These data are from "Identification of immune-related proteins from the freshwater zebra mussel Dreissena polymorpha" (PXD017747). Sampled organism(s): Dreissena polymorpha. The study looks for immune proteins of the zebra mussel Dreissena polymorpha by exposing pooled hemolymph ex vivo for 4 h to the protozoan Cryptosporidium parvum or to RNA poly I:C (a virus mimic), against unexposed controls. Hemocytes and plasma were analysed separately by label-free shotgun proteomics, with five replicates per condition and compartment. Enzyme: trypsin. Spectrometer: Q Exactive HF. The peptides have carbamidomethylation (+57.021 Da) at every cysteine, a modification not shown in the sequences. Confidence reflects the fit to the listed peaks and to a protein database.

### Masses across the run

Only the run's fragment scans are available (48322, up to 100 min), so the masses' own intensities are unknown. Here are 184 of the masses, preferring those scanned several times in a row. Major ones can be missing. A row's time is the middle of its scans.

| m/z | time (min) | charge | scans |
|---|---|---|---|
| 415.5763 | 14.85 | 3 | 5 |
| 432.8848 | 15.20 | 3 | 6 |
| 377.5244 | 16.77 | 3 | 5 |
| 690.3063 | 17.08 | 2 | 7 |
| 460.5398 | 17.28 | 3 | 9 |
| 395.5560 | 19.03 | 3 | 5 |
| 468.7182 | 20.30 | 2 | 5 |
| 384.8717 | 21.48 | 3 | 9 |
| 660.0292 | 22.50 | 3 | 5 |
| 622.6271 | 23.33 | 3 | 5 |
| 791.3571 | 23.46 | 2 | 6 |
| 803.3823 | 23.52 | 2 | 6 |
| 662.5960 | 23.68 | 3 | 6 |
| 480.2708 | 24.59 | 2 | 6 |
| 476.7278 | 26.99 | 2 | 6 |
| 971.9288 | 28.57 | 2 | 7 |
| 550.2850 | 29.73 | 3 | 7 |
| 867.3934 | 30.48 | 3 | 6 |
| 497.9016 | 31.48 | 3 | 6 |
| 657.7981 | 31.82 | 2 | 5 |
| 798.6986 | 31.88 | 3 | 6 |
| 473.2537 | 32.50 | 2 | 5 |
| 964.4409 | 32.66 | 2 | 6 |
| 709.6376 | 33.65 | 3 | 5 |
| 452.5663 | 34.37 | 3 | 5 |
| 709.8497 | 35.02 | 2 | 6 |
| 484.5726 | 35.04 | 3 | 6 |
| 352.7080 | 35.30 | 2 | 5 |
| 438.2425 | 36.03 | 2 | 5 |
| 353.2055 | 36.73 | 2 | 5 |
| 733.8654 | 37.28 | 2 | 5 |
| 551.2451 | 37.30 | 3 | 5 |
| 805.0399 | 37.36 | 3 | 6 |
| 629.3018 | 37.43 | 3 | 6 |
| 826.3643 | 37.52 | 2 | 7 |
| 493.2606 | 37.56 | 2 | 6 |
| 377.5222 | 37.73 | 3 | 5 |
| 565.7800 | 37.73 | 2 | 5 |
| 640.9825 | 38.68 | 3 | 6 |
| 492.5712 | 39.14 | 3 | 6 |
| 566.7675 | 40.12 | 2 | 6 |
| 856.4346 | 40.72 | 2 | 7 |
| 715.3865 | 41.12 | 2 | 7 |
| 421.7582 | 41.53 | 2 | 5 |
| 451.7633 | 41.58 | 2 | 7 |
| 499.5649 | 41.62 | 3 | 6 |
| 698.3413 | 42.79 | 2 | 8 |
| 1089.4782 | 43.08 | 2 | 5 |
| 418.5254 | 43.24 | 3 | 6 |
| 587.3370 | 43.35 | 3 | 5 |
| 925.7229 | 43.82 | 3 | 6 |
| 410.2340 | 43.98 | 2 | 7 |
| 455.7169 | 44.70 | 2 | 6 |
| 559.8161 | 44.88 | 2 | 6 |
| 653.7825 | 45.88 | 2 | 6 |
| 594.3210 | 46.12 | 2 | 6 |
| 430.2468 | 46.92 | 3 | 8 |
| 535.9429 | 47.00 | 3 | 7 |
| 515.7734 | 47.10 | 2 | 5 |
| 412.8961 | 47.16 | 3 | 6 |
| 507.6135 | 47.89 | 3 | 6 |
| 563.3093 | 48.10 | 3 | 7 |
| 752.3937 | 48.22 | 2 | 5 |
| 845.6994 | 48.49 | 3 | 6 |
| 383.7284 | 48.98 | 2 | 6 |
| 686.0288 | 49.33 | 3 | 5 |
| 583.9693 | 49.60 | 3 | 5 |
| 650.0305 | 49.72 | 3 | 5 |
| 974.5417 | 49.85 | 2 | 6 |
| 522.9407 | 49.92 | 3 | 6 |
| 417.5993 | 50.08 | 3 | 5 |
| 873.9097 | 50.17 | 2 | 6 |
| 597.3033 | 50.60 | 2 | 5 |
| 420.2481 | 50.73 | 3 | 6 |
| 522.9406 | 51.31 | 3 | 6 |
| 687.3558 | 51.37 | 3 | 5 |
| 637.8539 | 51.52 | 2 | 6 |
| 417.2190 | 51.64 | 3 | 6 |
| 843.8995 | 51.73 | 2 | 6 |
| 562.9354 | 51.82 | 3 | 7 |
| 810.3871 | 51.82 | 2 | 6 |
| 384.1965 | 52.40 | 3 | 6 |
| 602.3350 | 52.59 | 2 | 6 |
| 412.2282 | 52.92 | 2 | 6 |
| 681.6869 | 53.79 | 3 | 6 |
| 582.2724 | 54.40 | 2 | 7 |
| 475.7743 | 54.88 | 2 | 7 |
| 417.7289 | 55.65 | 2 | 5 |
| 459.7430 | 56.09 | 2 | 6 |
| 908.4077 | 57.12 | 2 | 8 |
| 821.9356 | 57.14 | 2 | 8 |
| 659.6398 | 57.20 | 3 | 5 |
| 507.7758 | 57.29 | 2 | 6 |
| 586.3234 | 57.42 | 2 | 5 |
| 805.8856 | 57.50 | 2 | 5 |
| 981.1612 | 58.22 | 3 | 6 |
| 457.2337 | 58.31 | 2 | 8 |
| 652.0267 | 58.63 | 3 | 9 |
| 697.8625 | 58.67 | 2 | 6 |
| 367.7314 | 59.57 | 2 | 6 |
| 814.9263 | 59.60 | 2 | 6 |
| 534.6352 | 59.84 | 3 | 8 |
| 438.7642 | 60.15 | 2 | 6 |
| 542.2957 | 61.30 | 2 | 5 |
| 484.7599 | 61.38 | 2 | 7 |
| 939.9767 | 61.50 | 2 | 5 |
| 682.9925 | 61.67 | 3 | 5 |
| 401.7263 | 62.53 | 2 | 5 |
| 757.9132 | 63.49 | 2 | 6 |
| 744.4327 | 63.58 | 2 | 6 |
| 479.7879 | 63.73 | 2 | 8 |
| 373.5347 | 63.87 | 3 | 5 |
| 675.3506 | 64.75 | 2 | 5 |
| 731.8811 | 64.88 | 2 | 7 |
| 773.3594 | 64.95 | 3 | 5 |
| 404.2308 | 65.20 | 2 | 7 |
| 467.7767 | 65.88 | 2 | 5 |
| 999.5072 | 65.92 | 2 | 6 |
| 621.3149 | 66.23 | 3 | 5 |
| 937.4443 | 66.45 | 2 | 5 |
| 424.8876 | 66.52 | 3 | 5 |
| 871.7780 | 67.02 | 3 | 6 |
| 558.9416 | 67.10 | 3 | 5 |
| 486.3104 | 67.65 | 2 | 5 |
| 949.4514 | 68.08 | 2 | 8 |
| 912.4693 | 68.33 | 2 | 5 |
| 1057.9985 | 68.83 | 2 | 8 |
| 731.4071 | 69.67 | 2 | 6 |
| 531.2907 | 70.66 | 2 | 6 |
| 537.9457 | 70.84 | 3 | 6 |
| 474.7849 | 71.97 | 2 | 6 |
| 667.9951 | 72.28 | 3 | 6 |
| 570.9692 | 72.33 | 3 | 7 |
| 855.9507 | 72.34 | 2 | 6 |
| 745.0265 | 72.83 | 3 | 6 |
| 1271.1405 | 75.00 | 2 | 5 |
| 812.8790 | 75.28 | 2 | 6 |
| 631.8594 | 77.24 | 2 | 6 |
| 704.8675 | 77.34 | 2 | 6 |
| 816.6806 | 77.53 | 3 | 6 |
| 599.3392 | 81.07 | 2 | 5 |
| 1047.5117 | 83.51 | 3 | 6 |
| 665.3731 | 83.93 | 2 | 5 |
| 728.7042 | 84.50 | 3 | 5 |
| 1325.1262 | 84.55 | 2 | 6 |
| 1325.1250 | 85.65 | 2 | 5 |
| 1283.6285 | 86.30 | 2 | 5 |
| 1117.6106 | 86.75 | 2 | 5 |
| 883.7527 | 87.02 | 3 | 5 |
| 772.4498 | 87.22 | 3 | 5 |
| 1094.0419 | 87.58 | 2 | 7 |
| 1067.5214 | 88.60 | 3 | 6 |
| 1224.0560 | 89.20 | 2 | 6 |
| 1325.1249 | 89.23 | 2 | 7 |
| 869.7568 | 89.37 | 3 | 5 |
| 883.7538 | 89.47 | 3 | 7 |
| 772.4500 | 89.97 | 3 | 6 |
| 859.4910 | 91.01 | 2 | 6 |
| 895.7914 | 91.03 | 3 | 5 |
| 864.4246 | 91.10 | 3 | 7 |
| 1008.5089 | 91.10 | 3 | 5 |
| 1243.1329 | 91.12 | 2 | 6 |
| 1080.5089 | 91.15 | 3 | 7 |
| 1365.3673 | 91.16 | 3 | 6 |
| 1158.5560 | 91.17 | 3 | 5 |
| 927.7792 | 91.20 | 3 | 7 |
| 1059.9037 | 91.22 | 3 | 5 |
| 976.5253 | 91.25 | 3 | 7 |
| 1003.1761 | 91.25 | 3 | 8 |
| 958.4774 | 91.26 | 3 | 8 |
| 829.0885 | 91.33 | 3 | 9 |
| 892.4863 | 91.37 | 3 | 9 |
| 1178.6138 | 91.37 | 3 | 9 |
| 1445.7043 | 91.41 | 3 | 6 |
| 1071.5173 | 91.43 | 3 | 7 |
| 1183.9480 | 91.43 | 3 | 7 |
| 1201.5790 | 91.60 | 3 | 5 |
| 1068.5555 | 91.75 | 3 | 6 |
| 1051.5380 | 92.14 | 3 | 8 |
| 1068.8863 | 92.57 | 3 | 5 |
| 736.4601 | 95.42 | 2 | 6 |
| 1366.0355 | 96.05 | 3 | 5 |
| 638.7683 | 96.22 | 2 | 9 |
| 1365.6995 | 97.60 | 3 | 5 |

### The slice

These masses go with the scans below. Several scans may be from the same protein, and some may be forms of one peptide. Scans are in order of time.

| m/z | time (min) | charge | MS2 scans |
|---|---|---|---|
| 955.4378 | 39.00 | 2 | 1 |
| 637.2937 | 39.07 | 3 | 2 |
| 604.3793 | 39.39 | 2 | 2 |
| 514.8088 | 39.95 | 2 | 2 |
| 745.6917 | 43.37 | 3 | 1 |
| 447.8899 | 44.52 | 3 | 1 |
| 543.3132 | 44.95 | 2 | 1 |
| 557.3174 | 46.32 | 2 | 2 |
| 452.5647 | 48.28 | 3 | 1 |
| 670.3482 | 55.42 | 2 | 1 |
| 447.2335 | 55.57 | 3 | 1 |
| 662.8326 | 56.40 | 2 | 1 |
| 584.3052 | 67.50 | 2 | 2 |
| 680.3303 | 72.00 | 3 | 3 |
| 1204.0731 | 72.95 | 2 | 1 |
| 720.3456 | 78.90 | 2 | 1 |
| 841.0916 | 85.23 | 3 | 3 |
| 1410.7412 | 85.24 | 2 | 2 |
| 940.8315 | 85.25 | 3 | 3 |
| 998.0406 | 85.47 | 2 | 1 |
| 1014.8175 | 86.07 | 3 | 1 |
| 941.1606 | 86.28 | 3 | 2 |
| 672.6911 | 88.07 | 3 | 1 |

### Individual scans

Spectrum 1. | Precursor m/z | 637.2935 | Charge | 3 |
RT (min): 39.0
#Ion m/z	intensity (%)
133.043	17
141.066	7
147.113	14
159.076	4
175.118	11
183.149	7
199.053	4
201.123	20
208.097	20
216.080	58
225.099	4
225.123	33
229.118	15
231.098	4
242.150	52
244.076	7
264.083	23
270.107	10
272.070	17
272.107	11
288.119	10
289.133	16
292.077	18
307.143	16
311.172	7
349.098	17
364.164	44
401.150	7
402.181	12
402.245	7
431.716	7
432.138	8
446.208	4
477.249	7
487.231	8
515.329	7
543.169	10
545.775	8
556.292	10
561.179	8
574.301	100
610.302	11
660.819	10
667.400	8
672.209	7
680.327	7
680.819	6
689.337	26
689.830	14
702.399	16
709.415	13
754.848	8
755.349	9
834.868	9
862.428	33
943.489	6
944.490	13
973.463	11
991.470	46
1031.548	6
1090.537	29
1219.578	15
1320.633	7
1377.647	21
Proposed peptide: LQCMGTEVECKPIGCK (75%)
Fragment ions:
- 133.043: Imm-C(cam)
- 141.066: internal GT-H2O
- 147.113: y1
- 159.076: internal GT
- 201.123: internal EV-CO
- 225.123: b2-NH3
- 229.118: internal EV
- 231.098: internal TE
- 242.150: b2
- 264.083: internal CM-CO
- 270.107: internal GTE-H2O
- 288.119: internal GTE
- 289.133: y2-H2O
- 292.077: internal CM
- 307.143: y2
- 349.098: internal CMG
- 364.164: y3
- 402.181: b3
- 431.716: y7²⁺
- 477.249: y4
- 487.231: y8-H2O²⁺
- 545.775: y9²⁺
- 574.301: y5
- 660.819: y11²⁺
- 680.327: y12-H2O²⁺
- 680.819: y12-NH3²⁺
- 702.399: y6
- 754.848: y13²⁺
- 755.349: y13²⁺ iso1
- 834.868: y14²⁺
- 862.428: y7
- 973.463: y8-H2O
- 991.470: y8
- 1090.537: y9
- 1219.578: y10
- 1320.633: y11
- 1377.647: y12

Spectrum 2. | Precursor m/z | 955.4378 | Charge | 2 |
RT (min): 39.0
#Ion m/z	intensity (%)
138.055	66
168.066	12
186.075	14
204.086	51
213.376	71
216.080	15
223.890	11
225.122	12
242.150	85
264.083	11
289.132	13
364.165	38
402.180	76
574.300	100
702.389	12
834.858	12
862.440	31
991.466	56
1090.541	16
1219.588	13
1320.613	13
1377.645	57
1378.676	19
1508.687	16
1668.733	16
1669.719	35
Proposed peptide: LQCMGTEVECKPIGCK (75%)
Fragment ions:
- 225.122: b2-NH3
- 242.150: b2
- 289.132: y2-H2O
- 364.165: y3
- 402.180: b3
- 574.300: y5
- 702.389: y6
- 834.858: y14²⁺
- 862.440: y7
- 991.466: y8
- 1090.541: y9
- 1219.588: y10
- 1320.613: y11
- 1377.645: y12
- 1508.687: y13
- 1668.733: y14

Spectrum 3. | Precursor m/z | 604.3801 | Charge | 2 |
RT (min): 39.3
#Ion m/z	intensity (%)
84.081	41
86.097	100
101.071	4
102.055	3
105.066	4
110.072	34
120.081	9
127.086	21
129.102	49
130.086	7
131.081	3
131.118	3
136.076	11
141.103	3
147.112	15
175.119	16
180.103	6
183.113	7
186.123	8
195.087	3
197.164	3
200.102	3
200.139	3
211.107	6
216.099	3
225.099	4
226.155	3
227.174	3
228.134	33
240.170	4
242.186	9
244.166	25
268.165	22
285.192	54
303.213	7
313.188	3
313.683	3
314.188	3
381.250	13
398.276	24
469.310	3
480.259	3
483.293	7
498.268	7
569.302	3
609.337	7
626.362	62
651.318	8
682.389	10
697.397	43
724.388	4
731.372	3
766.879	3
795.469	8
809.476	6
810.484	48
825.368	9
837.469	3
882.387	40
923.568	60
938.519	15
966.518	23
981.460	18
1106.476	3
Proposed peptide: none found

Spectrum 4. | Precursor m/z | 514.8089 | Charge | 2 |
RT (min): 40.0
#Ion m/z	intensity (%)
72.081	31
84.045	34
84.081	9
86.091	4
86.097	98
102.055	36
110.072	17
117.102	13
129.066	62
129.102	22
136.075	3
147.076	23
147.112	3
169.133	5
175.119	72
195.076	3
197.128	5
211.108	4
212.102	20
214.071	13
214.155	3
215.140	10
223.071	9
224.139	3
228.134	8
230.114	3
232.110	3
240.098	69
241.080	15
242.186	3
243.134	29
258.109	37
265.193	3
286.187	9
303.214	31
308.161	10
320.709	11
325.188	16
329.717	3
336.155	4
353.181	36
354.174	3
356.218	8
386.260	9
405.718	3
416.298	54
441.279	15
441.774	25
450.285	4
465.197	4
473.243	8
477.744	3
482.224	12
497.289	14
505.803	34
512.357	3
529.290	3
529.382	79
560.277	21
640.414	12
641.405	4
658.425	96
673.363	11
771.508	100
Proposed peptide: EQLELLKR (98%)
Fragment ions:
- 84.045: Imm-E-H2O
- 84.081: Imm-K-NH3
- 86.097: Imm-L/I
- 102.055: a1
- 175.119: y1
- 215.140: internal LE-CO
- 230.114: a2
- 240.098: b2-H2O
- 241.080: b2-NH3
- 242.186: internal LK
- 243.134: internal LE
- 258.109: b2
- 265.193: y4²⁺
- 286.187: y2-NH3
- 303.214: y2
- 320.709: y5-H2O²⁺
- 329.717: y5²⁺
- 353.181: b3-H2O
- 356.218: internal LEL
- 386.260: y6²⁺
- 416.298: y3
- 441.279: y7-H2O²⁺
- 441.774: y7-NH3²⁺
- 450.285: y7²⁺
- 482.224: b4-H2O
- 505.803: prec-H2O²⁺
- 512.357: y4-NH3
- 529.382: y4
- 640.414: y5-H2O
- 658.425: y5
- 771.508: y6

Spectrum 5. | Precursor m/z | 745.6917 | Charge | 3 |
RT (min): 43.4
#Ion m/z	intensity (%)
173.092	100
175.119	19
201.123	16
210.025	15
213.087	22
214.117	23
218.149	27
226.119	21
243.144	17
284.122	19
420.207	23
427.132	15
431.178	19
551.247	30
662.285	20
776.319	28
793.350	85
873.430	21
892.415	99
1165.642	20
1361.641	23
Proposed peptide: unidentified

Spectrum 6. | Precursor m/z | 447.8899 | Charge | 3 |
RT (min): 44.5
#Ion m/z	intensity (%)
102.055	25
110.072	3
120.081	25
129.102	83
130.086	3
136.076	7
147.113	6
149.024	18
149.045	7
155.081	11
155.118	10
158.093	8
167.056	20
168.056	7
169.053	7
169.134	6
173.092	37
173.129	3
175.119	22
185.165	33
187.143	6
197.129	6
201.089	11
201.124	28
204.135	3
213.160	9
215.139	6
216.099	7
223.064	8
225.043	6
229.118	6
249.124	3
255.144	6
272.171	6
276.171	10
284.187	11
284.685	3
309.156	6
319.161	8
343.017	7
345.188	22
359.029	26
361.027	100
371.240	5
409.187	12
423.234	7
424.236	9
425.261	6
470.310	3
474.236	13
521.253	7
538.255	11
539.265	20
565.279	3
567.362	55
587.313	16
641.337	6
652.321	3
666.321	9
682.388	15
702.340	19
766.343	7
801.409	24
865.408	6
Proposed peptide: AEFKVDLESM[+15.9949]R as its M+1 isotope (65%)
Fragment ions:
- 102.055: Imm-E
- 120.081: Imm-F
- 158.093: y1-NH3
- 173.092: a2
- 175.119: y1
- 201.089: b2
- 345.188: y3-CH4SO
- 409.187: y3
- 587.313: y5-CH4SO
- 702.340: y6-CH4SO
- 766.343: y6
- 801.409: y7-CH4SO
- 865.408: y7

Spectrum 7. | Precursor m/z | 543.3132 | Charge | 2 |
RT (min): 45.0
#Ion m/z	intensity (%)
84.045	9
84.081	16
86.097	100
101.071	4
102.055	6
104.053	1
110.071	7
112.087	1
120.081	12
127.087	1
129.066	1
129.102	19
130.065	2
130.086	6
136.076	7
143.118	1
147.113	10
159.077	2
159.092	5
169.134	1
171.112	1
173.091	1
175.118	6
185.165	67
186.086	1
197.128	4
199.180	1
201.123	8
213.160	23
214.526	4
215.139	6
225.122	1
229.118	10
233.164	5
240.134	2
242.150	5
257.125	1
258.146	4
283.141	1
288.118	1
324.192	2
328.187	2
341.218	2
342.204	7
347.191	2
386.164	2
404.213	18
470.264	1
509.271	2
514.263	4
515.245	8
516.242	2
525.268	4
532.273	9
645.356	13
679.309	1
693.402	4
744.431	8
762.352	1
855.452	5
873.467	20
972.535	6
Proposed peptide: IVEVLQGAEK (99%)
Fragment ions:
- 84.045: Imm-E-H2O
- 84.081: Imm-K-NH3
- 86.097: Imm-L/I
- 101.071: Imm-Q
- 102.055: Imm-E
- 129.066: internal GA
- 129.102: y1-H2O
- 130.086: y1-NH3
- 147.113: y1
- 185.165: a2
- 186.086: internal QG
- 201.123: internal VE-CO
- 213.160: b2
- 229.118: internal VE
- 242.150: internal LQ
- 257.125: internal QGA
- 258.146: y2-H2O
- 324.192: b3-H2O
- 328.187: internal VEV
- 341.218: internal VLQ
- 342.204: b3
- 347.191: y3
- 386.164: internal QGAE
- 404.213: y4
- 470.264: internal EVLQ
- 514.263: y5-H2O
- 515.245: y5-NH3
- 532.273: y5
- 645.356: y6
- 744.431: y7
- 855.452: y8-H2O
- 873.467: y8
- 972.535: y9

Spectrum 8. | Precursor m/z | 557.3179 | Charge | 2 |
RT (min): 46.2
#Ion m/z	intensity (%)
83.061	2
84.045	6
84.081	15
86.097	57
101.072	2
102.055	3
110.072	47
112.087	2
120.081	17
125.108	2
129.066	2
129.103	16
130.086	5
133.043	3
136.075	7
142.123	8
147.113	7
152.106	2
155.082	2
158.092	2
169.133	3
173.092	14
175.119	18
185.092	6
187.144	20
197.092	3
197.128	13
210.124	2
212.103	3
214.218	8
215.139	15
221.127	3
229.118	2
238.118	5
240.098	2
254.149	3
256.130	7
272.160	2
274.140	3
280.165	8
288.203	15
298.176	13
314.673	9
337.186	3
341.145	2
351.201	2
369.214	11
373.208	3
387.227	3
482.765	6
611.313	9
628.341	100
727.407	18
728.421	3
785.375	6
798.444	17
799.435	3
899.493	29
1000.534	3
Proposed peptide: LTTAVPNELR (99%)
Fragment ions:
- 84.045: Imm-E-H2O
- 86.097: Imm-L/I
- 102.055: Imm-E
- 112.087: Imm-R-NH3
- 155.082: internal TA-H2O
- 158.092: y1-NH3
- 173.092: internal TA
- 175.119: y1
- 187.144: a2
- 197.128: b2-H2O
- 212.103: internal PN
- 215.139: b2
- 254.149: internal TAV-H2O
- 256.130: internal TTA-H2O
- 272.160: internal TAV
- 274.140: internal TTA
- 288.203: y2
- 298.176: b3-H2O
- 314.673: y5²⁺
- 341.145: internal PNE
- 369.214: b4-H2O
- 373.208: internal TTAV
- 387.227: b4
- 611.313: y5-NH3
- 628.341: y5
- 727.407: y6
- 798.444: y7
- 899.493: y8
- 1000.534: y9

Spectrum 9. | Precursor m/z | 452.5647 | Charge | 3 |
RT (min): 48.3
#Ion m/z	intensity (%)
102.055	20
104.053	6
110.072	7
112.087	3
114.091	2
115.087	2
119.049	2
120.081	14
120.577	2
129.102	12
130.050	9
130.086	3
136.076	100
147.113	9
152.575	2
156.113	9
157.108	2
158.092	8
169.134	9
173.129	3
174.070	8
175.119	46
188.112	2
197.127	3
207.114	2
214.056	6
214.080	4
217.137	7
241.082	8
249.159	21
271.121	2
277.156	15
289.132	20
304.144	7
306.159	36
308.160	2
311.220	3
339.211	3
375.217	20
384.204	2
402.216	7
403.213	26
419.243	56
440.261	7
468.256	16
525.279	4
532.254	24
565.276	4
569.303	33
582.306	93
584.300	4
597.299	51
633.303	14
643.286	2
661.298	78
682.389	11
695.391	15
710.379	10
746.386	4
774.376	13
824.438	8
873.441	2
Proposed peptide: RM[+15.9949]VEEIYLMR (99%)
Fragment ions:
- 102.055: Imm-E
- 104.053: Imm-M
- 112.087: Imm-R-NH3
- 136.076: Imm-Y
- 152.575: b2²⁺
- 157.108: y1-H2O
- 158.092: y1-NH3
- 175.119: y1
- 249.159: internal IY-CO
- 277.156: internal IY
- 289.132: y2-NH3
- 304.144: b2
- 306.159: y2
- 339.211: b3-CH4SO
- 375.217: a3
- 402.216: y3-NH3
- 403.213: b3
- 419.243: y3
- 468.256: b4-CH4SO
- 532.254: b4
- 565.276: y4-NH3
- 582.306: y4
- 597.299: b5-CH4SO
- 633.303: a5
- 643.286: b5-H2O
- 661.298: b5
- 695.391: y5
- 710.379: b6-CH4SO
- 746.386: a6
- 774.376: b6
- 824.438: y6
- 873.441: b7-CH4SO

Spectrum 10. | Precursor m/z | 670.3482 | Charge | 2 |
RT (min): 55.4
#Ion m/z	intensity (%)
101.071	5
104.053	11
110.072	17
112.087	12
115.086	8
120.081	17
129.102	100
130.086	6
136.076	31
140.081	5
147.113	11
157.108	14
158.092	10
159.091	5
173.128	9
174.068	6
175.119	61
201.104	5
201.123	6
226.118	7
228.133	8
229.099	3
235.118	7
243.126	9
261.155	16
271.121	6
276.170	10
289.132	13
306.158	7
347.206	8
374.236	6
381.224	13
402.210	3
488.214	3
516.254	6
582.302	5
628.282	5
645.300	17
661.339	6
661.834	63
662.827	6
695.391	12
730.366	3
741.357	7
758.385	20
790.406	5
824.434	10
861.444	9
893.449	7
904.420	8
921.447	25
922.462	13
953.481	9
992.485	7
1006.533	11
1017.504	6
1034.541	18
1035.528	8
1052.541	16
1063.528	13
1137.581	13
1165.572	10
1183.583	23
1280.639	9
Compared with scan 9, this peptide measures about 15.99 Da lighter. The peaks in common include scan 9's y1, y2, y4, y5 and y6. Moved by the same mass: scan 9's b4 to 516.254, b5 to 645.300, b6 to 758.385.
Proposed peptide: RMVEEIYLMR (99%)
Fragment ions:
- 104.053: Imm-M
- 112.087: Imm-R-NH3
- 136.076: Imm-Y
- 157.108: y1-H2O
- 158.092: y1-NH3
- 175.119: y1
- 271.121: b2-NH3
- 289.132: y2-NH3
- 306.158: y2
- 402.210: y3-NH3
- 516.254: b4
- 582.302: y4
- 628.282: b5-NH3
- 645.300: b5
- 661.339: prec-H2O²⁺
- 661.834: prec-NH3²⁺
- 695.391: y5
- 741.357: b6-NH3
- 758.385: b6
- 824.434: y6
- 893.449: a7
- 904.420: b7-NH3
- 921.447: b7
- 953.481: y7
- 1006.533: a8
- 1017.504: b8-NH3
- 1034.541: b8
- 1035.528: y8-NH3
- 1052.541: y8
- 1137.581: a9
- 1165.572: b9
- 1183.583: y9

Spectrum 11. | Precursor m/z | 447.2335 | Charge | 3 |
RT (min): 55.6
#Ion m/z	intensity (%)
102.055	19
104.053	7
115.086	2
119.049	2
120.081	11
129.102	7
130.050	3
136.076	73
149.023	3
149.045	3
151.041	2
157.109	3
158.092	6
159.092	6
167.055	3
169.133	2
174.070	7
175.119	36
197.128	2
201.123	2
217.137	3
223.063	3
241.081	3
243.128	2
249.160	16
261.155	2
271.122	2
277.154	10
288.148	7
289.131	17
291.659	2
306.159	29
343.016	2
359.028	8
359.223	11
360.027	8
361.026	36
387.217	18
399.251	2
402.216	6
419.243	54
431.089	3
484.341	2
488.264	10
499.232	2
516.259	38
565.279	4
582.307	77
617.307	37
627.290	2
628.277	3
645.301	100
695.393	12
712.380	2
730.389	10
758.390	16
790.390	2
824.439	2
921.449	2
Same neutral mass as scan 10, in a different charge state and at about the same time. Recurring here: that scan's b5, b6, b7, y1, y2, y4, y5 and y6.
Proposed peptide: RMVEEIYLMR (99%)
Fragment ions:
- 102.055: Imm-E
- 104.053: Imm-M
- 136.076: Imm-Y
- 157.109: y1-H2O
- 158.092: y1-NH3
- 175.119: y1
- 249.160: internal IY-CO
- 271.122: b2-NH3
- 277.154: internal IY
- 288.148: b2
- 289.131: y2-NH3
- 291.659: y4²⁺
- 306.159: y2
- 359.223: a3
- 387.217: b3
- 402.216: y3-NH3
- 419.243: y3
- 488.264: a4
- 499.232: b4-NH3
- 516.259: b4
- 565.279: y4-NH3
- 582.307: y4
- 617.307: a5
- 627.290: b5-H2O
- 628.277: b5-NH3
- 645.301: b5
- 695.393: y5
- 730.389: a6
- 758.390: b6
- 824.439: y6
- 921.449: b7

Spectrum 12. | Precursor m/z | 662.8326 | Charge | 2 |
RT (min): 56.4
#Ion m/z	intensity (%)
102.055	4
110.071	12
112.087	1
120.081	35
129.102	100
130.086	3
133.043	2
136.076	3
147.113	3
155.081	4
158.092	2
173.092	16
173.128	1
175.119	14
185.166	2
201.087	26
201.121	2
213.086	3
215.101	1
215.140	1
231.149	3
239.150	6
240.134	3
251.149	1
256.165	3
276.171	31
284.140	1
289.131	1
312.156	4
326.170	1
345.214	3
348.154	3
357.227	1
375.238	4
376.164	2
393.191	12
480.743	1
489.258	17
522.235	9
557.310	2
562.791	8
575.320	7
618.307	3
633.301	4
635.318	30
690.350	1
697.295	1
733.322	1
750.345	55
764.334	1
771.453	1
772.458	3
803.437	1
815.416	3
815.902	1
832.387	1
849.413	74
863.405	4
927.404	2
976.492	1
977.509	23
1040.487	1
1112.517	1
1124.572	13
Proposed peptide: AEFKVDLESMR (99%)
Fragment ions:
- 102.055: Imm-E
- 112.087: Imm-R-NH3
- 120.081: Imm-F
- 158.092: y1-NH3
- 173.092: a2
- 175.119: y1
- 201.087: b2
- 215.101: internal VD
- 276.171: internal FK
- 289.131: y2-NH3
- 348.154: b3
- 375.238: internal FKV
- 376.164: y3-NH3
- 393.191: y3
- 480.743: y8-NH3²⁺
- 489.258: y8²⁺
- 522.235: y4
- 557.310: b5-H2O
- 562.791: y9²⁺
- 575.320: b5
- 618.307: y10-H2O²⁺
- 635.318: y5
- 690.350: b6
- 733.322: y6-NH3
- 750.345: y6
- 803.437: b7
- 832.387: y7-NH3
- 849.413: y7
- 977.509: y8
- 1124.572: y9

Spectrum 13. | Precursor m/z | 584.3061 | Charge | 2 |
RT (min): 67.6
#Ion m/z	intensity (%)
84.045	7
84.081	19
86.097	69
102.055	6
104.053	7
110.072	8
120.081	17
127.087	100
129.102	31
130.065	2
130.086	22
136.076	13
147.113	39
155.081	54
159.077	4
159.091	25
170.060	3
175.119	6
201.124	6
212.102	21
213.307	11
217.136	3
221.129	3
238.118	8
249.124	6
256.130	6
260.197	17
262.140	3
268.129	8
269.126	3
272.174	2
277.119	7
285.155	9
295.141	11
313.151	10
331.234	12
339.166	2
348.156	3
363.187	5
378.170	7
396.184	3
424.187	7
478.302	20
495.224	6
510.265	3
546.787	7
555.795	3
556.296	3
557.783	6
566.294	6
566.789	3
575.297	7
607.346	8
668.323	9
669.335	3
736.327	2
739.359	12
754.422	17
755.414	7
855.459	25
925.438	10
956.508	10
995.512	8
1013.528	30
Proposed peptide: GPGTTFEFALK (99%)
Fragment ions:
- 84.045: Imm-E-H2O
- 84.081: Imm-K-NH3
- 86.097: Imm-L/I
- 102.055: Imm-E
- 120.081: Imm-F
- 127.087: a2
- 129.102: y1-H2O
- 130.086: y1-NH3
- 147.113: y1
- 155.081: b2
- 159.077: internal GT
- 212.102: b3
- 221.129: internal TF-CO
- 238.118: internal PGT-H2O
- 249.124: internal TF
- 256.130: internal PGT
- 260.197: y2
- 277.119: internal FE
- 285.155: a4
- 295.141: b4-H2O
- 313.151: b4
- 331.234: y3
- 348.156: internal EFA
- 396.184: b5-H2O
- 424.187: internal FEF
- 478.302: y4
- 495.224: internal FEFA
- 546.787: y10-H2O²⁺
- 555.795: y10²⁺
- 556.296: y10²⁺ iso1
- 575.297: prec-H2O²⁺
- 607.346: y5
- 855.459: y7
- 956.508: y8
- 995.512: y9-H2O
- 1013.528: y9

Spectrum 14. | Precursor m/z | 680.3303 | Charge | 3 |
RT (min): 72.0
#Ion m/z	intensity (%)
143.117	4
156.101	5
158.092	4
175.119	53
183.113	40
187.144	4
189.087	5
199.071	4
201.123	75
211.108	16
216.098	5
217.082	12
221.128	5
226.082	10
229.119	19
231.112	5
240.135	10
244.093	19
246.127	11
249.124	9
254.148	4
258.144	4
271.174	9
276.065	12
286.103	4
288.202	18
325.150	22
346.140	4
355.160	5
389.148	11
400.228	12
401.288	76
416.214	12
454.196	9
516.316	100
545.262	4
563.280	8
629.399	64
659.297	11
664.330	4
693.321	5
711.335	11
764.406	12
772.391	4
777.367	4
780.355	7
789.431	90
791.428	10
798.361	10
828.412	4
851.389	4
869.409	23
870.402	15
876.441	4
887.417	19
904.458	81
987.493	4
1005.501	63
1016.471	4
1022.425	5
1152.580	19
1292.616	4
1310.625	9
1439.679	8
Proposed peptide: EVNEKESAFTDCLDLLR (99%)
Fragment ions:
- 158.092: y1-NH3
- 175.119: y1
- 189.087: internal ES-CO
- 199.071: internal ES-H2O
- 201.123: a2
- 211.108: b2-H2O
- 216.098: internal NE-CO
- 217.082: internal ES
- 221.128: internal FT-CO
- 226.082: internal NE-H2O
- 229.119: b2
- 231.112: internal FT-H2O
- 240.135: internal EK-H2O
- 244.093: internal NE
- 249.124: internal FT
- 258.144: internal EK
- 271.174: y2-NH3
- 276.065: internal DC
- 288.202: y2
- 325.150: b3-H2O
- 389.148: internal DCL
- 401.288: y3
- 416.214: internal KESA
- 454.196: b4-H2O
- 516.316: y4
- 629.399: y5
- 711.335: b6-H2O
- 789.431: y6
- 798.361: b7-H2O
- 869.409: b8-H2O
- 887.417: b8
- 904.458: y7
- 987.493: y8-H2O
- 1005.501: y8
- 1016.471: b9-H2O
- 1152.580: y9
- 1439.679: y12

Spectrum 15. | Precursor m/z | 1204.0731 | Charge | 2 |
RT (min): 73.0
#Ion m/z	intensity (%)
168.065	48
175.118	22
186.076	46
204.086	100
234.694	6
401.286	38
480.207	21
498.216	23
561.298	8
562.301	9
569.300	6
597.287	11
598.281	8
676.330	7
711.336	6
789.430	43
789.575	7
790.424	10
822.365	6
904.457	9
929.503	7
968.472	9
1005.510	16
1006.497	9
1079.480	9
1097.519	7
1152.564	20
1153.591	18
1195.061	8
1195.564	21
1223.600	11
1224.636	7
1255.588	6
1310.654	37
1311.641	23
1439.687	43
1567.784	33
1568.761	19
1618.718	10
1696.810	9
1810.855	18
Against scan 14, the neutral mass is about 368.16 Da heavier. Recurring here: scan 14's y1, y3, y6, y7, y8, y9 and y12. Moved by the same mass: that scan's b2 to 597.287 (b5 here), b8 to 1255.588 (b11 here).
Proposed peptide: [-17.0265]-QEKEVNEKESAFTDCLDLLR (99%)
Fragment ions:
- 175.118: y1
- 401.286: y3
- 480.207: b4-H2O
- 498.216: b4
- 597.287: b5
- 711.336: b6
- 789.430: y6
- 822.365: b7-H2O
- 904.457: y7
- 968.472: b8
- 1005.510: y8
- 1079.480: b9-H2O
- 1097.519: b9
- 1152.564: y9
- 1195.061: prec-H2O²⁺
- 1195.564: prec-NH3²⁺
- 1223.600: y10
- 1255.588: b11
- 1310.654: y11
- 1439.687: y12
- 1567.784: y13
- 1618.718: b14
- 1696.810: y14
- 1810.855: y15

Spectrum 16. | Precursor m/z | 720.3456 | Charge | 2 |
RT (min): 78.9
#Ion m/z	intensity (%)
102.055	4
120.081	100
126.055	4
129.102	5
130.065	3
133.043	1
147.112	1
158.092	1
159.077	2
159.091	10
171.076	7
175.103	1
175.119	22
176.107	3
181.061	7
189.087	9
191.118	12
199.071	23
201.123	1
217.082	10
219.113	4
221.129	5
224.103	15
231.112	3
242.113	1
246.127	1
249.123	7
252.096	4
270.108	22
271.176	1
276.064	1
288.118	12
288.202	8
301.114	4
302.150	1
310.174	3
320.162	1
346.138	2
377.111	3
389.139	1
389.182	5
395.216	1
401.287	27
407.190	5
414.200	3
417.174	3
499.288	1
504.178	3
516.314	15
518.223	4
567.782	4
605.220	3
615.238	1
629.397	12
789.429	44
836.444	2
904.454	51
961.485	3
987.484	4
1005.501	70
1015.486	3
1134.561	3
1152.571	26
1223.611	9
Relative to scan 14, the neutral mass is about 599.29 Da lighter. Shared peaks include scan 14's y2, y3, y4, y5, y6, y7, y8 and y9. Shifted by that mass: that scan's b8 to 288.118 (b3 here).
Proposed peptide: ESAFTDCLDLLR (99%)
Fragment ions:
- 102.055: a1
- 120.081: Imm-F
- 133.043: Imm-C(cam)
- 158.092: y1-NH3
- 159.077: internal SA
- 175.119: y1
- 189.087: a2
- 191.118: internal AF-CO
- 199.071: b2-H2O
- 217.082: b2
- 219.113: internal AF
- 221.129: internal FT-CO
- 231.112: internal FT-H2O
- 249.123: internal FT
- 270.108: b3-H2O
- 271.176: y2-NH3
- 276.064: internal DC
- 288.118: b3
- 288.202: y2
- 302.150: internal AFT-H2O
- 320.162: internal AFT
- 377.111: internal TDC
- 395.216: y6²⁺
- 401.287: y3
- 407.190: internal SAFT
- 417.174: b4-H2O
- 499.288: y4-NH3
- 504.178: internal DCLD
- 516.314: y4
- 518.223: b5-H2O
- 567.782: y9-H2O²⁺
- 629.397: y5
- 789.429: y6
- 904.454: y7
- 987.484: y8-H2O
- 1005.501: y8
- 1134.561: y9-H2O
- 1152.571: y9
- 1223.611: y10

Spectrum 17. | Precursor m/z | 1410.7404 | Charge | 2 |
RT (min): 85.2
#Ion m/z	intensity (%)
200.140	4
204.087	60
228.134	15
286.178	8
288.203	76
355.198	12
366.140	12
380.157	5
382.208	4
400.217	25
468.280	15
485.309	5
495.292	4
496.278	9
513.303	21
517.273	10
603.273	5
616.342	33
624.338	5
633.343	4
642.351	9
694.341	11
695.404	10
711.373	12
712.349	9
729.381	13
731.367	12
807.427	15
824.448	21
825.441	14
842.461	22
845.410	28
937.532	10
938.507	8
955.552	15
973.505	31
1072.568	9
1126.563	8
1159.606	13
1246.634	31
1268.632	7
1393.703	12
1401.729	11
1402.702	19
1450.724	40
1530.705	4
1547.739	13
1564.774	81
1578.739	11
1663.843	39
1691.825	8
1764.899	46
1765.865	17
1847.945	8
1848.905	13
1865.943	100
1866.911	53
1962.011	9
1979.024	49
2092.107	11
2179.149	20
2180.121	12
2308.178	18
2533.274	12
Proposed peptide: TALNIESLITTVNGFSSVKNDVNDIR (99%)
Fragment ions:
- 200.140: internal LN-CO
- 228.134: internal LN
- 286.178: b3
- 288.203: y2
- 382.208: b4-H2O
- 400.217: b4
- 485.309: a5
- 495.292: b5-H2O
- 496.278: b5-NH3
- 513.303: b5
- 517.273: y4
- 616.342: y5
- 624.338: b6-H2O
- 642.351: b6
- 711.373: b7-H2O
- 712.349: b7-NH3
- 729.381: b7
- 731.367: y6
- 824.448: b8-H2O
- 825.441: b8-NH3
- 842.461: b8
- 845.410: y7
- 937.532: b9-H2O
- 938.507: b9-NH3
- 955.552: b9
- 973.505: y8
- 1072.568: y9
- 1159.606: y10
- 1246.634: y11
- 1393.703: y12
- 1401.729: prec-H2O²⁺
- 1450.724: y13
- 1547.739: y14-NH3
- 1564.774: y14
- 1663.843: y15
- 1764.899: y16
- 1848.905: y17-NH3
- 1865.943: y17
- 1962.011: y18-NH3
- 1979.024: y18
- 2092.107: y19
- 2179.149: y20
- 2308.178: y21
- 2533.274: b24

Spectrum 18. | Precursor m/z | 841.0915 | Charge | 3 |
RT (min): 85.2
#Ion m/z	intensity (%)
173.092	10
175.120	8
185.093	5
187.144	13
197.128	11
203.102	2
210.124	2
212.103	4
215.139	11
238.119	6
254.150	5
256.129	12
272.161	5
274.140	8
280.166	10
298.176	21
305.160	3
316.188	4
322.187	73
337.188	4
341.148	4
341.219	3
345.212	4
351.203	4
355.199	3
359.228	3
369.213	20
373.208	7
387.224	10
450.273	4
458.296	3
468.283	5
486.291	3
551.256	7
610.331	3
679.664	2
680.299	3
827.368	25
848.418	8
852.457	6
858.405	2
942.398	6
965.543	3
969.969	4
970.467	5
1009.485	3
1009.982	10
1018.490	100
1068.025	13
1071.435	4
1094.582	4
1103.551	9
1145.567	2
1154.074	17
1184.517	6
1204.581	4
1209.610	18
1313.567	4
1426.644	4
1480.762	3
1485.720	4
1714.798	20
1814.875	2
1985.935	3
Relative to scan 8, this peptide measures about 1407.63 Da heavier. Recurring here: that scan's b2, b4 and y1. Moved by the same mass, divided by the ion's charge: that scan's y5²⁺ to 1018.490 (y16²⁺ here).
Proposed peptide: LTTAVPNELRIELEDFENDFR (99%)
Fragment ions:
- 173.092: internal TA
- 175.120: y1
- 185.093: internal TT-H2O
- 187.144: a2
- 197.128: b2-H2O
- 203.102: internal TT
- 212.103: internal PN
- 215.139: b2
- 254.150: internal TAV-H2O
- 256.129: internal TTA-H2O
- 272.161: internal TAV
- 274.140: internal TTA
- 298.176: b3-H2O
- 305.160: y2-NH3
- 316.188: b3
- 322.187: y2
- 341.148: internal PNE
- 359.228: a4
- 369.213: b4-H2O
- 373.208: internal TTAV
- 387.224: b4
- 458.296: a5
- 468.283: b5-H2O
- 486.291: b5
- 551.256: y4
- 610.331: internal PNELR
- 680.299: y5
- 827.368: y6
- 848.418: y13²⁺
- 942.398: y7
- 969.969: y15²⁺
- 970.467: y15²⁺ iso1
- 1009.485: y16-H2O²⁺
- 1009.982: y16-NH3²⁺
- 1018.490: y16²⁺
- 1068.025: y17²⁺
- 1071.435: y8
- 1103.551: y18²⁺
- 1145.567: y19-NH3²⁺
- 1154.074: y19²⁺
- 1184.517: y9
- 1204.581: y20²⁺
- 1313.567: y10
- 1426.644: y11

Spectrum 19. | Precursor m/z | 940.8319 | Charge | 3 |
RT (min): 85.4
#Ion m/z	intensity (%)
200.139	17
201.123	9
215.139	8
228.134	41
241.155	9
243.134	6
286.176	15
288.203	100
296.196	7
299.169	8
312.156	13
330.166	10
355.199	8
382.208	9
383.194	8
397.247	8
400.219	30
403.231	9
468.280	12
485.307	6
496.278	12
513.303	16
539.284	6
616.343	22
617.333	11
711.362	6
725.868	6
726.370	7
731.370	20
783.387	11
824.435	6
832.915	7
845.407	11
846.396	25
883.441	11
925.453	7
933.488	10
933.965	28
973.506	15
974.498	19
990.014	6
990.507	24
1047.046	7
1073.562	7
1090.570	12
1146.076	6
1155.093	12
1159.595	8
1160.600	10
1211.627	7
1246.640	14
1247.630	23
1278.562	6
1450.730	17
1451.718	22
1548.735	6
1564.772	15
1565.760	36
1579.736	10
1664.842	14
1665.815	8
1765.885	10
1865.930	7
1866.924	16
Same neutral mass as scan 17, in a different charge state and at about the same time. Recurring here: that scan's y5, y6, y7, y8, y11, y13, y14 and y17.
Proposed peptide: TALNIESLITTVNGFSSVKNDVNDIR (98%)
Fragment ions:
- 200.139: internal LN-CO
- 201.123: internal SL
- 215.139: internal IT
- 228.134: internal LN
- 243.134: internal IE
- 286.176: b3
- 288.203: y2
- 299.169: internal ALN
- 312.156: internal IES-H2O
- 330.166: internal IES
- 382.208: b4-H2O
- 383.194: b4-NH3
- 400.219: b4
- 403.231: y3
- 485.307: a5
- 496.278: b5-NH3
- 513.303: b5
- 616.343: y5
- 711.362: b7-H2O
- 725.868: y13²⁺
- 726.370: y13²⁺ iso1
- 731.370: y6
- 845.407: y7
- 973.506: y8
- 990.014: y18²⁺
- 1146.076: y21-NH3²⁺
- 1246.640: y11
- 1450.730: y13
- 1564.772: y14
- 1865.930: y17

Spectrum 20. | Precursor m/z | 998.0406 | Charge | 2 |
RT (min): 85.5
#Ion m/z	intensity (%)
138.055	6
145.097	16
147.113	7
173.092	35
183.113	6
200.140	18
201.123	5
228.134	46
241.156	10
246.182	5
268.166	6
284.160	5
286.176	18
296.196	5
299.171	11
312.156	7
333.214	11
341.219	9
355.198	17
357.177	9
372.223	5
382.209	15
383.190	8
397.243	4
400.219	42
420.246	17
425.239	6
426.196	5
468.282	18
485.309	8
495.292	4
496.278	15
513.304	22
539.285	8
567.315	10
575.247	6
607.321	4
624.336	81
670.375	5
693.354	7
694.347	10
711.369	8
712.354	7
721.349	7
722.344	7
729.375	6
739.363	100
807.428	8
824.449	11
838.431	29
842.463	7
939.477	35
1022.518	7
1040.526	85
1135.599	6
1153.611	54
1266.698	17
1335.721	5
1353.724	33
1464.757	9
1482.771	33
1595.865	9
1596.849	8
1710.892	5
Against scan 17, the neutral mass is about 825.40 Da lighter. Recurring here: that scan's b3, b4, b5, b7 and b8. Shifted by that mass: that scan's y14 to 739.363 (y7 here), y15 to 838.431 (y8 here), y17 to 1040.526 (y10 here), y18 to 1153.611 (y11 here), y19 to 1266.698 (y12 here).
Proposed peptide: TALNIESLITTVN[+0.9840]GFSSVK (99%)
Fragment ions:
- 145.097: a2
- 147.113: y1
- 173.092: b2
- 183.113: internal SL-H2O
- 200.140: internal LN-CO
- 201.123: internal SL
- 228.134: internal LN
- 246.182: y2
- 268.166: b3-H2O
- 286.176: b3
- 299.171: internal ALN
- 333.214: y3
- 341.219: internal LNI
- 357.177: internal NIE
- 372.223: a4
- 382.209: b4-H2O
- 383.190: b4-NH3
- 400.219: b4
- 420.246: y4
- 485.309: a5
- 495.292: b5-H2O
- 496.278: b5-NH3
- 513.304: b5
- 567.315: y5
- 624.336: y6
- 711.369: b7-H2O
- 712.354: b7-NH3
- 721.349: y7-H2O
- 722.344: y7-NH3
- 729.375: b7
- 739.363: y7
- 824.449: b8-H2O
- 838.431: y8
- 842.463: b8
- 939.477: y9
- 1022.518: y10-H2O
- 1040.526: y10
- 1135.599: y11-H2O
- 1153.611: y11
- 1266.698: y12
- 1335.721: y13-H2O
- 1353.724: y13
- 1464.757: y14-H2O
- 1482.771: y14
- 1595.865: y15

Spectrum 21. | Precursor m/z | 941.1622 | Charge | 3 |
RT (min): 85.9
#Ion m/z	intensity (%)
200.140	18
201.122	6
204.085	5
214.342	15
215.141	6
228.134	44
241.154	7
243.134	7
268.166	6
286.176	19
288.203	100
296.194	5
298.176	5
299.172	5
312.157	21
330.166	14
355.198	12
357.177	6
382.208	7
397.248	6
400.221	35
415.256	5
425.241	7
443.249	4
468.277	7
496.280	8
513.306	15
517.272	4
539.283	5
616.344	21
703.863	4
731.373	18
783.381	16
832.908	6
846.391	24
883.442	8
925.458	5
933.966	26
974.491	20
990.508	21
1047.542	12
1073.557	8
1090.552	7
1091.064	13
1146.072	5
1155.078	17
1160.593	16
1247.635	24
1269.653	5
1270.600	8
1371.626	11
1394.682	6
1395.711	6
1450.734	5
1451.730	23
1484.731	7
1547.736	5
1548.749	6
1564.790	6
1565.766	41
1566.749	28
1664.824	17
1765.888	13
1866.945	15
Relative to scan 19, this peptide measures about 0.99 Da heavier. The peaks in common include that scan's b3, b4, b5, y2, y5 and y6. Moved by the same mass: scan 19's y7 to 846.391, y8 to 974.491, y11 to 1247.635, y13 to 1451.730, y14 to 1565.766.
Proposed peptide: TALNIESLITTVNGFSSVKN[+0.9840]DVNDIR (99%)
Fragment ions:
- 200.140: internal LN-CO
- 201.122: internal SL
- 215.141: internal IT
- 228.134: internal LN
- 243.134: internal IE
- 268.166: b3-H2O
- 286.176: b3
- 288.203: y2
- 299.172: internal ALN
- 312.157: internal IES-H2O
- 330.166: internal IES
- 357.177: y6-H2O²⁺
- 382.208: b4-H2O
- 400.221: b4
- 415.256: internal SLIT
- 443.249: internal IESL
- 496.280: b5-NH3
- 513.306: b5
- 517.272: y4
- 616.344: y5
- 731.373: y6
- 783.381: y14²⁺
- 832.908: y15²⁺
- 846.391: y7
- 883.442: y16²⁺
- 925.458: y17-NH3²⁺
- 933.966: y17²⁺
- 974.491: y8
- 990.508: y18²⁺
- 1073.557: y9
- 1090.552: y20²⁺
- 1146.072: y21-H2O²⁺
- 1155.078: y21²⁺
- 1160.593: y10
- 1247.635: y11
- 1394.682: y12
- 1451.730: y13
- 1547.736: y14-H2O
- 1548.749: y14-NH3
- 1565.766: y14
- 1664.824: y15
- 1765.888: y16
- 1866.945: y17

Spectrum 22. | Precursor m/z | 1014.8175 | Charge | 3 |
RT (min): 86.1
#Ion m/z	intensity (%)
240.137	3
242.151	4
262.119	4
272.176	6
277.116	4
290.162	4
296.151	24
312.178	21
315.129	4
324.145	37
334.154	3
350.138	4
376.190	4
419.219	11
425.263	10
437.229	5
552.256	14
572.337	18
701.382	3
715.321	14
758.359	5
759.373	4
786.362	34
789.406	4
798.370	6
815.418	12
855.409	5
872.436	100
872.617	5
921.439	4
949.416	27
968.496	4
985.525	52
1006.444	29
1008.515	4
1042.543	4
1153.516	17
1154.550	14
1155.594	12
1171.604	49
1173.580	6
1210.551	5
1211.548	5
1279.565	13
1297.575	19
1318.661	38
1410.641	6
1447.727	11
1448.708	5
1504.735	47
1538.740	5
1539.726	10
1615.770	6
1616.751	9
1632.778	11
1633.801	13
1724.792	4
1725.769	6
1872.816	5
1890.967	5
Proposed peptide: HWIDYAYGFGSLQGEFWLGNEFIHR (99%)
Fragment ions:
- 242.151: internal LQ
- 262.119: internal GFG
- 277.116: internal EF
- 296.151: a2
- 312.178: y2
- 315.129: internal QGE
- 324.145: b2
- 334.154: internal FW
- 350.138: internal DYA
- 419.219: b3-H2O
- 425.263: y3
- 437.229: b3
- 552.256: b4
- 572.337: y4
- 701.382: y5
- 715.321: b5
- 758.359: a6
- 786.362: b6
- 798.370: b14²⁺
- 815.418: y6
- 855.409: y7-NH3
- 872.436: y7
- 949.416: b7
- 968.496: y8-NH3
- 985.525: y8
- 1006.444: b8
- 1153.516: b9
- 1171.604: y9
- 1210.551: b10
- 1211.548: b10 iso1
- 1279.565: b11-H2O
- 1297.575: b11
- 1318.661: y10
- 1410.641: b12
- 1447.727: y11
- 1504.735: y12
- 1615.770: y13-NH3
- 1632.778: y13
- 1724.792: b15

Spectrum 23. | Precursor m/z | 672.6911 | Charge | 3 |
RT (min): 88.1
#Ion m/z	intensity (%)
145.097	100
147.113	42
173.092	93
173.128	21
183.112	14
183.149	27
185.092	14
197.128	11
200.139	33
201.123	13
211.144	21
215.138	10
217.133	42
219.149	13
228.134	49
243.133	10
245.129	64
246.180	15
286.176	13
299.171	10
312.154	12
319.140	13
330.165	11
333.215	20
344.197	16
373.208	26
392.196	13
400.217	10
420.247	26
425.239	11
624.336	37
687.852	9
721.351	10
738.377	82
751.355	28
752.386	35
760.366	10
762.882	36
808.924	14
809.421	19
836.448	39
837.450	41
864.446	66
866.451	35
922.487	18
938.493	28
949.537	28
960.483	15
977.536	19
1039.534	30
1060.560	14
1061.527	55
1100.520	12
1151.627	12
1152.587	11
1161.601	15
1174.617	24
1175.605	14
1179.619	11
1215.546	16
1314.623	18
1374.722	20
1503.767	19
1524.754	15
Relative to scan 20, the neutral mass is about 20.98 Da heavier. The peaks in common include scan 20's b2, b3, b4, y1, y2, y3, y4 and y6. Moved by the same mass: scan 20's y14 to 1503.767.
Proposed peptide: TALNIESLITTVNGFSSVK, carrying a sodium ion in place of a proton (+21.982 Da) at an undetermined site (90%)
Fragment ions:
- 145.097: a2
- 147.113: y1
- 173.092: b2
- 173.128: internal SL-CO
- 183.112: internal SL-H2O
- 197.128: internal IT-H2O
- 200.139: internal LN-CO
- 201.123: internal SL
- 215.138: internal IT
- 228.134: internal LN
- 246.180: y2
- 286.176: b3
- 299.171: internal ALN
- 319.140: internal NGF
- 333.215: y3
- 400.217: b4
- 420.247: y4
- 624.336: y6
- 721.351: y7-NH3
- 738.377: y7
- 751.355: b7
- 752.386: y14²⁺
- 808.924: y15²⁺
- 809.421: y15²⁺ iso1
- 836.448: a8
- 837.450: y8
- 864.446: b8
- 922.487: y17²⁺
- 938.493: y9
- 949.537: a9
- 960.483: b9-NH3
- 977.536: b9
- 1039.534: y10
- 1060.560: b10-H2O
- 1151.627: a11
- 1161.601: b11-H2O
- 1179.619: b11
- 1374.722: b13-H2O
- 1503.767: y14

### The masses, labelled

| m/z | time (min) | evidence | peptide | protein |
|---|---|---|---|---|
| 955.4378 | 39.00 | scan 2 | LQCMGTEVECKPIGCK (uncertain) | - |
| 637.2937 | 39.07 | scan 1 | LQCMGTEVECKPIGCK (uncertain) | - |
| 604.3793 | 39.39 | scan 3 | unassigned | - |
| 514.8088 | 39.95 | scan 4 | EQLELLKR | Fibrinogen C-terminal domain-containing protein (A0A9D4RXT6) |
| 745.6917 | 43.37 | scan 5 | unassigned | - |
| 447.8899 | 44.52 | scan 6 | AEFKVDLESM[+15.9949]R as its M+1 isotope (uncertain) | Fibrinogen C-terminal domain-containing protein (A0A9D4RXT6), if the peptide is right |
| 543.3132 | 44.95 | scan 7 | IVEVLQGAEK | DJ-1/PfpI domain-containing protein (A0A9D4GQQ4) |
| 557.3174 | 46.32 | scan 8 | LTTAVPNELR | Fibrinogen C-terminal domain-containing protein (A0A9D4RXT6) |
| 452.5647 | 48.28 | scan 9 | RM[+15.9949]VEEIYLMR | Fibrinogen C-terminal domain-containing protein (A0A9D4RXT6) |
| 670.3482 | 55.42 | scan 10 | RMVEEIYLMR | Fibrinogen C-terminal domain-containing protein (A0A9D4RXT6) |
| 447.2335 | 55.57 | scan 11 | RMVEEIYLMR | Fibrinogen C-terminal domain-containing protein (A0A9D4RXT6) |
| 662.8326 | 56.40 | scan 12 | AEFKVDLESMR | Fibrinogen C-terminal domain-containing protein (A0A9D4RXT6) |
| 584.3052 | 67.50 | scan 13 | GPGTTFEFALK | DJ-1/PfpI domain-containing protein (A0A9D4GQQ4) |
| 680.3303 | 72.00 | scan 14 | EVNEKESAFTDCLDLLR | Fibrinogen C-terminal domain-containing protein (A0A9D4RXT6) |
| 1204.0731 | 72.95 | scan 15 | [-17.0265]-QEKEVNEKESAFTDCLDLLR | Fibrinogen C-terminal domain-containing protein (A0A9D4RXT6) |
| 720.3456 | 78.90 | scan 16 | ESAFTDCLDLLR | Fibrinogen C-terminal domain-containing protein (A0A9D4RXT6) |
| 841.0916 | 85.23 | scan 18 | LTTAVPNELRIELEDFENDFR | Fibrinogen C-terminal domain-containing protein (A0A9D4RXT6) |
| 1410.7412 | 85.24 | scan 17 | TALNIESLITTVNGFSSVKNDVNDIR | Fibrinogen C-terminal domain-containing protein (A0A9D4RXT6) |
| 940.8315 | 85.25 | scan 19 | TALNIESLITTVNGFSSVKNDVNDIR | Fibrinogen C-terminal domain-containing protein (A0A9D4RXT6) |
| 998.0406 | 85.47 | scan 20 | TALNIESLITTVN[+0.9840]GFSSVK | Fibrinogen C-terminal domain-containing protein (A0A9D4RXT6) |
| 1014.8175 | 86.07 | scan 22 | HWIDYAYGFGSLQGEFWLGNEFIHR | Fibrinogen C-terminal domain-containing protein (A0A9D4RXT6) |
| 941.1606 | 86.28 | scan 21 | TALNIESLITTVNGFSSVKN[+0.9840]DVNDIR | Fibrinogen C-terminal domain-containing protein (A0A9D4RXT6) |
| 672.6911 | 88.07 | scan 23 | TALNIESLITTVNGFSSVK with a sodium ion in place of a proton (+21.982 Da) (unlocalised) | Fibrinogen C-terminal domain-containing protein (A0A9D4RXT6) |

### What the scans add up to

- Scans 4, 8, 9, 10, 11, 12, 14, 15, 16, 17, 18, 19, 20, 21, 22 and 23: 11 peptides of Fibrinogen C-terminal domain-containing protein (DPMN_008971, A0A9D4RXT6). These scans cover residues 4-24, 59-66, 103-128, 135-154 and 203-248 of its 354 residues. Scan 6 may belong here too.
- Scans 7 and 13: 2 peptides of DJ-1/PfpI domain-containing protein (DPMN_123634, A0A9D4GQQ4). These scans cover residues 152-172 of its 184 residues.